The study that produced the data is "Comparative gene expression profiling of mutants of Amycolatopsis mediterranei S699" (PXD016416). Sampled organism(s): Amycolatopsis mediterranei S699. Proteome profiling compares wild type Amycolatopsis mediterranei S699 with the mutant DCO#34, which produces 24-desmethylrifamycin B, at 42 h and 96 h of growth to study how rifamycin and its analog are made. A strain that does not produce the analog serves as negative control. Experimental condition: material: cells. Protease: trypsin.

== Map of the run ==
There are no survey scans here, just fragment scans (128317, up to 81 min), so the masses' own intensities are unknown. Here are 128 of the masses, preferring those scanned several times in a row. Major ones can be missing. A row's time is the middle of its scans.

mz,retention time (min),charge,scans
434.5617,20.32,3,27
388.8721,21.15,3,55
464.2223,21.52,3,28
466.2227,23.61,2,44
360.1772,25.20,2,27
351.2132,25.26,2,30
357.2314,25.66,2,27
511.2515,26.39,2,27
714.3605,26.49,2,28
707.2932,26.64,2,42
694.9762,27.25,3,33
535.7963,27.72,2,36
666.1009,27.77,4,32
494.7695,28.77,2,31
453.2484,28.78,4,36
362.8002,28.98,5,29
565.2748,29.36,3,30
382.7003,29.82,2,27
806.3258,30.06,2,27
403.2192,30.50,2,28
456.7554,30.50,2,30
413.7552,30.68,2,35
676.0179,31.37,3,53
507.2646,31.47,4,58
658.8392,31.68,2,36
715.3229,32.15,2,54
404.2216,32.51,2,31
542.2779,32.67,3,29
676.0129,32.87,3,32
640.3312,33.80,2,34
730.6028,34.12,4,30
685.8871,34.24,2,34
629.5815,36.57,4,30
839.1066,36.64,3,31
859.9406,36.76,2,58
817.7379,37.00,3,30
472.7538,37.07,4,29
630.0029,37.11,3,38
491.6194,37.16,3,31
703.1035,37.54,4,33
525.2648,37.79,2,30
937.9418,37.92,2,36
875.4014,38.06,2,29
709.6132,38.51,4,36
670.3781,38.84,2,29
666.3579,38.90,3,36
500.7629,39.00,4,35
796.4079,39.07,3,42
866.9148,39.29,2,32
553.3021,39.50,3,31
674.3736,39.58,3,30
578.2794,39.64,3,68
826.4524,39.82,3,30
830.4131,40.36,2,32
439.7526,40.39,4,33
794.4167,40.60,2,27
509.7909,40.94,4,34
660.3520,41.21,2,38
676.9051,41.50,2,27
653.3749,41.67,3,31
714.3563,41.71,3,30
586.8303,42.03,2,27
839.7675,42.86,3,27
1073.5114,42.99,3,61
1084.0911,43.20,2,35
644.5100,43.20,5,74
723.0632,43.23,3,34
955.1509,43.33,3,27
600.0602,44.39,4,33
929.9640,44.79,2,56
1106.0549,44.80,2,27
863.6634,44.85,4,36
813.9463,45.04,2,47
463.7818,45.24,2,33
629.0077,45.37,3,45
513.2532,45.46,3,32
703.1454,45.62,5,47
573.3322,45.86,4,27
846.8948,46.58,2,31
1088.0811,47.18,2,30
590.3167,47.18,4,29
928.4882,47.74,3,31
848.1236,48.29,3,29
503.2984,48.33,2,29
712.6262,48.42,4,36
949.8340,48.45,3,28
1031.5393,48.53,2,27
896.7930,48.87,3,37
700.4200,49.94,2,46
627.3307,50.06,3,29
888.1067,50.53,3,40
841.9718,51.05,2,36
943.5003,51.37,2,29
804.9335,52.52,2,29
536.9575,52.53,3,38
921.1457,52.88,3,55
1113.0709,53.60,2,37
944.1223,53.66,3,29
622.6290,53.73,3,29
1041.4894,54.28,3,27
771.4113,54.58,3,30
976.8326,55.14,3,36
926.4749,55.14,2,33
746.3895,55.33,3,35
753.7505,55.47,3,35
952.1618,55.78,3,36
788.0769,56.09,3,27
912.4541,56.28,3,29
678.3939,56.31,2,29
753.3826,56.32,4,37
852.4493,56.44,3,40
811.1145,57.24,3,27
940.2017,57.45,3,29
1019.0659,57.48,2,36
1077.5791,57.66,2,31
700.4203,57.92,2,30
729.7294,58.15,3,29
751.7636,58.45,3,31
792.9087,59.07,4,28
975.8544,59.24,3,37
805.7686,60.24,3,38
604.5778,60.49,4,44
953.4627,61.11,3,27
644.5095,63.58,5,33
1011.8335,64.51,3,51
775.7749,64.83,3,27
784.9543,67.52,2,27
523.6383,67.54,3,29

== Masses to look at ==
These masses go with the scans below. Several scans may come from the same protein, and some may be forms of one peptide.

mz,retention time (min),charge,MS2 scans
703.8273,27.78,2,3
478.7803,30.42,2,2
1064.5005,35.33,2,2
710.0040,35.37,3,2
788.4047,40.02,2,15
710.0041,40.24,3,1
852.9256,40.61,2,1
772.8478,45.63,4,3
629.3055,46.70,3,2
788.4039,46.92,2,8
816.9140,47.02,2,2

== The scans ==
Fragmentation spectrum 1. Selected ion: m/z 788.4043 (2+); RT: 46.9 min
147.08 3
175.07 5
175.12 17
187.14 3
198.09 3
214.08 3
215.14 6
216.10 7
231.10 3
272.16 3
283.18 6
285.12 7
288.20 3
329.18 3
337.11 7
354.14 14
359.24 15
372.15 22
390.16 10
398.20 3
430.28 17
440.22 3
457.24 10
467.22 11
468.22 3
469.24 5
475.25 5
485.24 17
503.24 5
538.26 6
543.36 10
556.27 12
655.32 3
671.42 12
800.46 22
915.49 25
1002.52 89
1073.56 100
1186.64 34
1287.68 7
Assignment: SSGGTLASDEQLAALR
Posterior probability: 99%
Protein: Small ribosomal subunit protein bS1 (rpsA, A0A9R0UBF5)
Peak identities:
m/z 1073.56: y10
m/z 1002.52: y9
m/z 1186.64: y11
m/z 915.49: y8
m/z 800.46: y7
m/z 372.15: b5-H2O
m/z 430.28: y4
m/z 175.12: y1
m/z 485.24: b6-H2O
m/z 359.24: y3
m/z 671.42: y6
m/z 556.27: b7-H2O
m/z 543.36: y5
m/z 390.16: b5
m/z 216.10: internal GGT
m/z 1287.68: y12
m/z 215.14: internal TL
m/z 503.24: b6
m/z 175.07: b2
m/z 198.09: internal GGT-H2O
m/z 288.20: y2
m/z 187.14: internal TL-CO
m/z 147.08: a2
m/z 272.16: internal GTL
m/z 214.08: b3-H2O
m/z 329.18: internal GGTL

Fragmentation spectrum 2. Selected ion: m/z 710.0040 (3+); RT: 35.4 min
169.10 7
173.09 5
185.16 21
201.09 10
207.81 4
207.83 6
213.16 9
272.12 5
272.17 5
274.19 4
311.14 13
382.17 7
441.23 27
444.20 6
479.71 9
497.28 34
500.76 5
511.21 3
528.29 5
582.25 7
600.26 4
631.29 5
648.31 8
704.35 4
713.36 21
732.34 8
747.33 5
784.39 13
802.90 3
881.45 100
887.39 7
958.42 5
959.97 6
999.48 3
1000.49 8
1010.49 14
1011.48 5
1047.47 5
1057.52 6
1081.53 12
Assignment: EAQAEAFGTAAAEPASEPQPR
Posterior probability: 99%
Protein: YbaB/EbfC DNA-binding family protein (RAM_21080, A0A9R0NXX2)
Peak identities:
m/z 881.45: y8
m/z 497.28: y4
m/z 441.23: y8^2
m/z 713.36: y6
m/z 1010.49: y9
m/z 311.14: b3-H2O
m/z 784.39: y7
m/z 1081.53: y10
m/z 201.09: b2
m/z 169.10: internal PA
m/z 582.25: b6-H2O
m/z 382.17: b4-H2O
m/z 887.39: b9-H2O
m/z 272.17: y2
m/z 958.42: b10-H2O
m/z 1047.47: b11
m/z 173.09: a2
m/z 272.12: internal AEA
m/z 747.33: b7
m/z 600.26: b6
m/z 511.21: b5-H2O

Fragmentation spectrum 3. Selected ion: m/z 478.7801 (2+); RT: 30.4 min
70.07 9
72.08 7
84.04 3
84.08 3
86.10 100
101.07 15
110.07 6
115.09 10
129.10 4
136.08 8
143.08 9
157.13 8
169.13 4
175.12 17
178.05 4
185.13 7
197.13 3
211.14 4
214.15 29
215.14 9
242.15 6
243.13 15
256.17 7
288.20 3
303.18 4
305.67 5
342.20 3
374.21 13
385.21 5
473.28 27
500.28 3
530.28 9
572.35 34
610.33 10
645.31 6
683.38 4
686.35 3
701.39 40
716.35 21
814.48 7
Assignment: AAIEVVAQR
Posterior probability: 99%
Protein: TetR family transcriptional regulator (RAM_38830, A0A9R0P4K1)
Peak identities:
m/z 86.10: immonium L/I
m/z 701.39: y6
m/z 572.35: y5
m/z 473.28: y4
m/z 175.12: y1
m/z 243.13: internal IE
m/z 101.07: immonium Q
m/z 374.21: y3
m/z 115.09: a2
m/z 143.08: b2
m/z 215.14: internal IE-CO
m/z 157.13: internal AI-CO
m/z 256.17: b3
m/z 185.13: internal AI
m/z 72.08: immonium V
m/z 814.48: y7
m/z 385.21: b4
m/z 683.38: y6-H2O
m/z 303.18: y2
m/z 342.20: internal IEV
m/z 84.04: immonium E-H2O

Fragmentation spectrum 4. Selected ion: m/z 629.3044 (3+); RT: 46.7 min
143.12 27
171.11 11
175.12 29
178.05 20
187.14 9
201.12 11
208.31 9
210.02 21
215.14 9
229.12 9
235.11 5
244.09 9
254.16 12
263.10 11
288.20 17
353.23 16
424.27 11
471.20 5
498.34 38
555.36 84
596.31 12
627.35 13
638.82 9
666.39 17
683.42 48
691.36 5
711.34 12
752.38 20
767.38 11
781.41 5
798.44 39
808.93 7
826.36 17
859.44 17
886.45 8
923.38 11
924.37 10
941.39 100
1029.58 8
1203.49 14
Assignment: RPVAGDDDDFDQGPILR
Posterior probability: 99%
Protein: YbaB/EbfC DNA-binding family protein (RAM_21080, A0A9R0NXX2)
Peak identities:
m/z 941.39: b9
m/z 555.36: y5
m/z 683.42: y6
m/z 798.44: y7
m/z 498.34: y4
m/z 175.12: y1
m/z 143.12: internal VA-CO
m/z 288.20: y2
m/z 826.36: b8
m/z 666.39: y6-NH3
m/z 353.23: b3
m/z 1203.49: b11
m/z 254.16: b2
m/z 596.31: b6
m/z 711.34: b7
m/z 424.27: b4
m/z 171.11: internal VA
m/z 263.10: internal DF
m/z 923.38: b9-H2O
m/z 924.37: b9-NH3
m/z 244.09: internal DQ
m/z 235.11: internal DF-CO
m/z 471.20: b9^2
m/z 781.41: y7-NH3

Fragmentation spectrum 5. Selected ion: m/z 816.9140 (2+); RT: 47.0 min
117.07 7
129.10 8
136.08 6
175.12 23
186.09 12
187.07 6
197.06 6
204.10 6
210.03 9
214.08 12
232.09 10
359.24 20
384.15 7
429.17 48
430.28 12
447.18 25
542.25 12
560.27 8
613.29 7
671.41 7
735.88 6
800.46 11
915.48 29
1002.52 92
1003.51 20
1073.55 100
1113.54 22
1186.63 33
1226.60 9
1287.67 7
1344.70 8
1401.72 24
Against scan 1, the neutral mass is about 57.02 Da heavier. Recurring here: scan 1's y4, y6, y7, y8, y9, y10, y11 and y12. Shifted by that mass: scan 1's b2 to 232.09, b5 to 447.18, b6 to 560.27.
Assignment: [+57.0215]-SSGGTLASDEQLAALR
Posterior probability: 70%
Not ruled out: none of these (30%)
Protein: Small ribosomal subunit protein bS1 (rpsA, A0A9R0UBF5), if the peptide is right
Peak identities:
m/z 1073.55: y10
m/z 1002.52: y9
m/z 429.17: b5-H2O
m/z 1186.63: y11
m/z 915.48: y8
m/z 447.18: b5
m/z 1401.72: y14
m/z 175.12: y1
m/z 359.24: y3
m/z 430.28: y4
m/z 214.08: b2-H2O
m/z 542.25: b6-H2O
m/z 800.46: y7
m/z 232.09: b2
m/z 1344.70: y13
m/z 560.27: b6
m/z 117.07: a1
m/z 671.41: y6
m/z 613.29: b7-H2O
m/z 1287.67: y12
m/z 735.88: y15-H2O^2
m/z 204.10: a2

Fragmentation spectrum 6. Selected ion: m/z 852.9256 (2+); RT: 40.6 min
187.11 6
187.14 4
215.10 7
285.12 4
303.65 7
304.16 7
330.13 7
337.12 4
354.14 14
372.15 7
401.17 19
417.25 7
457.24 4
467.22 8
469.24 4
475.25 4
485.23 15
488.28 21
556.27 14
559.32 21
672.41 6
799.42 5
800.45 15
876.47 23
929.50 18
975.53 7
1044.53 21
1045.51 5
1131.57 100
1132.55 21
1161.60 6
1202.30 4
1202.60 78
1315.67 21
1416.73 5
Compared with scan 1, this peptide measures about 129.04 Da heavier. Moved by the same mass: scan 1's y1 to 304.16 (y2 here), y2 to 417.25 (y3 here), y3 to 488.28 (y4 here), y4 to 559.32 (y5 here), y5 to 672.41 (y6 here).
Assignment: SSGGTLASDEQLAALRE
Posterior probability: 99%
Protein: Small ribosomal subunit protein bS1 (rpsA, A0A9R0UBF5)
Peak identities:
m/z 1131.57: y10
m/z 1202.60: y11
m/z 488.28: y4
m/z 1044.53: y9
m/z 1315.67: y12
m/z 559.32: y5
m/z 929.50: y8
m/z 800.45: y7
m/z 485.23: b6-H2O
m/z 556.27: b7-H2O
m/z 417.25: y3
m/z 372.15: b5-H2O
m/z 304.16: y2
m/z 672.41: y6
m/z 1416.73: y13

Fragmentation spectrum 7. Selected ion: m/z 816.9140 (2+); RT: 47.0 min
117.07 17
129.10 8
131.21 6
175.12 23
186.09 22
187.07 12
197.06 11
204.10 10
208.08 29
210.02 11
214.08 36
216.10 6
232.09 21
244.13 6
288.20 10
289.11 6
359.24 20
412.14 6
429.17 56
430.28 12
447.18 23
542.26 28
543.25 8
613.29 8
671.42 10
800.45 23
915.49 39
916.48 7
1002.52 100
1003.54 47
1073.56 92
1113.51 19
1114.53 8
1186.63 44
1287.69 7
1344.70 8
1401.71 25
Compared with scan 1, the neutral mass is about 57.02 Da heavier. The peaks in common include scan 1's y4, y6, y7, y8, y9, y10, y11 and y12. Shifted by that mass: that scan's b2 to 232.09, b5 to 447.18.
Assignment: [+57.0215]-SSGGTLASDEQLAALR
Posterior probability: 65%
Not ruled out: none of these (35%)
Protein: Small ribosomal subunit protein bS1 (rpsA, A0A9R0UBF5), if the peptide is right
Peak identities:
m/z 1002.52: y9
m/z 1073.56: y10
m/z 429.17: b5-H2O
m/z 1186.63: y11
m/z 915.49: y8
m/z 214.08: b2-H2O
m/z 542.26: b6-H2O
m/z 1401.71: y14
m/z 175.12: y1
m/z 800.45: y7
m/z 447.18: b5
m/z 232.09: b2
m/z 359.24: y3
m/z 117.07: a1
m/z 430.28: y4
m/z 204.10: a2
m/z 671.42: y6
m/z 288.20: y2
m/z 613.29: b7-H2O
m/z 1344.70: y13
m/z 1287.69: y12
m/z 289.11: b3
m/z 216.10: internal GGT

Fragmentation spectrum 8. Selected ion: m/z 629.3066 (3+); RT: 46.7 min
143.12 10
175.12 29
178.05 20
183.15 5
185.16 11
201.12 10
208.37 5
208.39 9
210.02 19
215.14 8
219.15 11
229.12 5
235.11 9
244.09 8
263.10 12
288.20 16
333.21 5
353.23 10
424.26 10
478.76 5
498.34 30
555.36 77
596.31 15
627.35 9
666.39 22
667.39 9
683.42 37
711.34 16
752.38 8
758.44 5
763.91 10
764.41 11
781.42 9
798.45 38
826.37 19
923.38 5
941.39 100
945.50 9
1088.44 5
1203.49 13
The same precursor as scan 4 and at about the same time. Recurring here: that scan's b9, b11, y1, y2, y4, y5, y6 and y7.
Assignment: RPVAGDDDDFDQGPILR
Posterior probability: 99%
Protein: YbaB/EbfC DNA-binding family protein (RAM_21080, A0A9R0NXX2)
Peak identities:
m/z 941.39: b9
m/z 555.36: y5
m/z 798.45: y7
m/z 683.42: y6
m/z 498.34: y4
m/z 175.12: y1
m/z 666.39: y6-NH3
m/z 826.37: b8
m/z 288.20: y2
m/z 711.34: b7
m/z 596.31: b6
m/z 1203.49: b11
m/z 263.10: internal DF
m/z 353.23: b3
m/z 424.26: b4
m/z 945.50: y8
m/z 781.42: y7-NH3
m/z 235.11: internal DF-CO
m/z 244.09: internal DQ
m/z 1088.44: b10
m/z 923.38: b9-H2O

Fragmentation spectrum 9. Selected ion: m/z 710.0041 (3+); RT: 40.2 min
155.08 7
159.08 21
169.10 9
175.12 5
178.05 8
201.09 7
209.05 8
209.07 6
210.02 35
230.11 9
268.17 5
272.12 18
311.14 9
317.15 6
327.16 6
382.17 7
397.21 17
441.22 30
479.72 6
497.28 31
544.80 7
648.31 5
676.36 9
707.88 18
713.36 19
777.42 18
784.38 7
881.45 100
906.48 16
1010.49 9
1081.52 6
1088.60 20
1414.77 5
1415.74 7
Same precursor as scan 2, but 5 min later. Recurring here: that scan's b2, y4, y6, y7, y8, y8^2, y9 and y10.
Assignment: EAQAEAFGTAAAEPASEPQPR
Posterior probability: 90%
Protein: YbaB/EbfC DNA-binding family protein (RAM_21080, A0A9R0NXX2)
Peak identities:
m/z 881.45: y8
m/z 497.28: y4
m/z 441.22: y8^2
m/z 159.08: internal GT
m/z 713.36: y6
m/z 272.12: internal AEA
m/z 1010.49: y9
m/z 311.14: b3-H2O
m/z 169.10: internal PA
m/z 230.11: internal GTA
m/z 201.09: b2
m/z 784.38: y7
m/z 382.17: b4-H2O
m/z 1081.52: y10
m/z 175.12: y1

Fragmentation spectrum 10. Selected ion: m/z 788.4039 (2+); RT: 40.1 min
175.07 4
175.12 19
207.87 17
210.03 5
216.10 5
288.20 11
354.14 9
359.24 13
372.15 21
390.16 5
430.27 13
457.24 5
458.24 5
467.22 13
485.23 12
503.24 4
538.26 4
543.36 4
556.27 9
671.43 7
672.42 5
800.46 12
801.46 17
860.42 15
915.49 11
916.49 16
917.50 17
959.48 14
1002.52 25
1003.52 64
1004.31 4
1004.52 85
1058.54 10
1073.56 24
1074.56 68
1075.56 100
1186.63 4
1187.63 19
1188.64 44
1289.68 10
Same precursor as scan 1, but 7 min earlier. The peaks in common include that scan's y4, y5, y6, y7, y8, y9, y10 and y11.
Assignment: SSGGTLASDEQLAALR
Posterior probability: 99%
Protein: Small ribosomal subunit protein bS1 (rpsA, A0A9R0UBF5)
Peak identities:
m/z 1002.52: y9
m/z 1073.56: y10
m/z 372.15: b5-H2O
m/z 175.12: y1
m/z 359.24: y3
m/z 430.27: y4
m/z 800.46: y7
m/z 485.23: b6-H2O
m/z 288.20: y2
m/z 915.49: y8
m/z 556.27: b7-H2O
m/z 671.43: y6
m/z 390.16: b5
m/z 458.24: y8^2
m/z 216.10: internal GGT
m/z 1186.63: y11
m/z 543.36: y5
m/z 503.24: b6
m/z 175.07: b2

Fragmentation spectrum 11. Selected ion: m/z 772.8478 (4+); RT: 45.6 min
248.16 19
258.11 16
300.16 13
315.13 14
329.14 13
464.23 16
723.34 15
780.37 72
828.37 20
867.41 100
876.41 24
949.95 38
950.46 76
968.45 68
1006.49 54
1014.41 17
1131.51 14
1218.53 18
Assignment: AVEADAEAAADAATGIEGGAESYTSGSTATDTK
Posterior probability: 90%
Protein: Small ribosomal subunit protein bS1 (rpsA, A0A9R0UBF5)
Peak identities:
m/z 867.41: y9
m/z 950.46: y10-H2O
m/z 780.37: y8
m/z 968.45: y10
m/z 828.37: b9
m/z 248.16: y2
m/z 1218.53: y12
m/z 258.11: internal ADA
m/z 464.23: y4
m/z 723.34: y7
m/z 1131.51: y11
m/z 315.13: internal EGGA
m/z 329.14: internal AAAD
m/z 300.16: b3

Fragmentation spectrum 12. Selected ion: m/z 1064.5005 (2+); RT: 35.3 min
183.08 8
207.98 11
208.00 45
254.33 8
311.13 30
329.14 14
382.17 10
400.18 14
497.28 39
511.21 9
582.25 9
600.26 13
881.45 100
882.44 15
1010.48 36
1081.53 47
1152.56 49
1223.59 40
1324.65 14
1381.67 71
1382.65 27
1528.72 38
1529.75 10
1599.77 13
Same neutral mass as scan 2, at another charge and at about the same time. Shared peaks include scan 2's b6, y4, y8, y9 and y10.
Assignment: EAQAEAFGTAAAEPASEPQPR
Posterior probability: 99%
Protein: YbaB/EbfC DNA-binding family protein (RAM_21080, A0A9R0NXX2)
Peak identities:
m/z 881.45: y8
m/z 1381.67: y14
m/z 1152.56: y11
m/z 1081.53: y10
m/z 1223.59: y12
m/z 497.28: y4
m/z 1528.72: y15
m/z 1010.48: y9
m/z 311.13: b3-H2O
m/z 400.18: b4
m/z 329.14: b3
m/z 1324.65: y13
m/z 600.26: b6
m/z 1599.77: y16
m/z 382.17: b4-H2O
m/z 582.25: b6-H2O
m/z 511.21: b5-H2O
m/z 183.08: b2-H2O

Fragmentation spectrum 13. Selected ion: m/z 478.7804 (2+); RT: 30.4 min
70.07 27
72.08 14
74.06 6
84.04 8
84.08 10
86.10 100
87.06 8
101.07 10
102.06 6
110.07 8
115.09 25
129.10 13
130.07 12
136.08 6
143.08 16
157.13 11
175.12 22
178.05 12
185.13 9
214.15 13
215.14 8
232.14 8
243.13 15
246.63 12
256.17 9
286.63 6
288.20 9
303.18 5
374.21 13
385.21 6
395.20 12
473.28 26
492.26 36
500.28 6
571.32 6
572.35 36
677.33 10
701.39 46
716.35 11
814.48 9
Same precursor as scan 3 and at about the same time. Recurring here: that scan's b4, y1, y2, y3, y4, y5, y6 and y7.
Assignment: AAIEVVAQR
Posterior probability: 99%
Protein: TetR family transcriptional regulator (RAM_38830, A0A9R0P4K1)
Peak identities:
m/z 86.10: immonium L/I
m/z 701.39: y6
m/z 572.35: y5
m/z 473.28: y4
m/z 115.09: a2
m/z 175.12: y1
m/z 143.08: b2
m/z 243.13: internal IE
m/z 72.08: immonium V
m/z 374.21: y3
m/z 157.13: internal AI-CO
m/z 101.07: immonium Q
m/z 256.17: b3
m/z 185.13: internal AI
m/z 814.48: y7
m/z 215.14: internal IE-CO
m/z 84.04: immonium E-H2O
m/z 385.21: b4
m/z 102.06: immonium E
m/z 303.18: y2

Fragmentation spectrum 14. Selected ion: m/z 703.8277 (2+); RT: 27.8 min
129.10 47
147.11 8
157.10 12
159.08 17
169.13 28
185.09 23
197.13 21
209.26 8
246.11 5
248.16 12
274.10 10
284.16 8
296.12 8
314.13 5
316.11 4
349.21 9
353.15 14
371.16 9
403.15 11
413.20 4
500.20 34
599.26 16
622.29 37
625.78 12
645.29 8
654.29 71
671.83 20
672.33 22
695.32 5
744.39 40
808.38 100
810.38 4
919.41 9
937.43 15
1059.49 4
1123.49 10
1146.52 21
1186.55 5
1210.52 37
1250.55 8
Assignment: not identified

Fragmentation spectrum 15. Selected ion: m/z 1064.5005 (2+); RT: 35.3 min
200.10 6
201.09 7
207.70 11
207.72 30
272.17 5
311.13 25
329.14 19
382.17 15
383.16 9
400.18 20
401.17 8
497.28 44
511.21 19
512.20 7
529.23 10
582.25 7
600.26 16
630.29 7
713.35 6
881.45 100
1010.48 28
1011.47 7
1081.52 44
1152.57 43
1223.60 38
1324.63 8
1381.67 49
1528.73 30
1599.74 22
The same precursor as scan 12 and at about the same time. The peaks in common include that scan's y9, y10, y11, y12, y13, y14, y15 and y16.
Assignment: EAQAEAFGTAAAEPASEPQPR
Posterior probability: 99%
Protein: YbaB/EbfC DNA-binding family protein (RAM_21080, A0A9R0NXX2)
Peak identities:
m/z 881.45: y8
m/z 1381.67: y14
m/z 497.28: y4
m/z 1081.52: y10
m/z 1152.57: y11
m/z 1223.60: y12
m/z 1528.73: y15
m/z 1010.48: y9
m/z 311.13: b3-H2O
m/z 1599.74: y16
m/z 400.18: b4
m/z 329.14: b3
m/z 511.21: b5-H2O
m/z 600.26: b6
m/z 382.17: b4-H2O
m/z 529.23: b5
m/z 383.16: b4-NH3
m/z 1324.63: y13
m/z 582.25: b6-H2O
m/z 201.09: b2
m/z 512.20: b5-NH3
m/z 200.10: internal AQ
m/z 713.35: y6
m/z 272.17: y2

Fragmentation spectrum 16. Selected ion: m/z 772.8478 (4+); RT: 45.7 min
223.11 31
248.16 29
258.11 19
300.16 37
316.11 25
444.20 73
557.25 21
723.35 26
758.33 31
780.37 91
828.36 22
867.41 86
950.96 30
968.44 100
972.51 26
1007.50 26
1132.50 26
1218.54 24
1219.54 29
Same precursor as scan 11 and at about the same time. The peaks in common include scan 11's b3, b9, y2, y7, y8, y9, y10 and y12.
Assignment: AVEADAEAAADAATGIEGGAESYTSGSTATDTK
Posterior probability: 90%
Protein: Small ribosomal subunit protein bS1 (rpsA, A0A9R0UBF5)
Peak identities:
m/z 968.44: y10
m/z 780.37: y8
m/z 867.41: y9
m/z 300.16: b3
m/z 758.33: y16-NH3^2
m/z 1219.54: y12 isotope
m/z 248.16: y2
m/z 723.35: y7
m/z 316.11: internal EAD
m/z 1218.54: y12
m/z 828.36: b9
m/z 557.25: b6
m/z 258.11: internal ADA

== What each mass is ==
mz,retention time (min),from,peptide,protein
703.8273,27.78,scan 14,unassigned,-
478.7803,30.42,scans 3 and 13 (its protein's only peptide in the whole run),AAIEVVAQR,TetR family transcriptional regulator (A0A9R0P4K1) (rests on one peptide)
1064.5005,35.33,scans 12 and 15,EAQAEAFGTAAAEPASEPQPR,YbaB/EbfC DNA-binding family protein (A0A9R0NXX2)
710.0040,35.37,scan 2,EAQAEAFGTAAAEPASEPQPR,YbaB/EbfC DNA-binding family protein (A0A9R0NXX2)
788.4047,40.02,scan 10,SSGGTLASDEQLAALR,rpsA
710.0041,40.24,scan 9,EAQAEAFGTAAAEPASEPQPR,YbaB/EbfC DNA-binding family protein (A0A9R0NXX2)
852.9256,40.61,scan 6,SSGGTLASDEQLAALRE,rpsA
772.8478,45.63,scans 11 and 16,AVEADAEAAADAATGIEGGAESYTSGSTATDTK,rpsA
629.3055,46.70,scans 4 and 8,RPVAGDDDDFDQGPILR,YbaB/EbfC DNA-binding family protein (A0A9R0NXX2)
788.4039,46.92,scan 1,SSGGTLASDEQLAALR,rpsA
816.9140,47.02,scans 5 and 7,[+57.0215]-SSGGTLASDEQLAALR (uncertain),"rpsA, if the peptide is right"

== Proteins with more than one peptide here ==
- Scans 1, 6, 10, 11 and 16: 3 peptides of Small ribosomal subunit protein bS1 (rpsA, A0A9R0UBF5). These scans cover residues 444-493 of its 499 residues. Scans 5 and 7 may belong here too.
- Scans 2, 4, 8, 9, 12 and 15: 2 peptides of YbaB/EbfC DNA-binding family protein (RAM_21080, A0A9R0NXX2). These scans cover residues 118-138 and 146-162 of its 164 residues.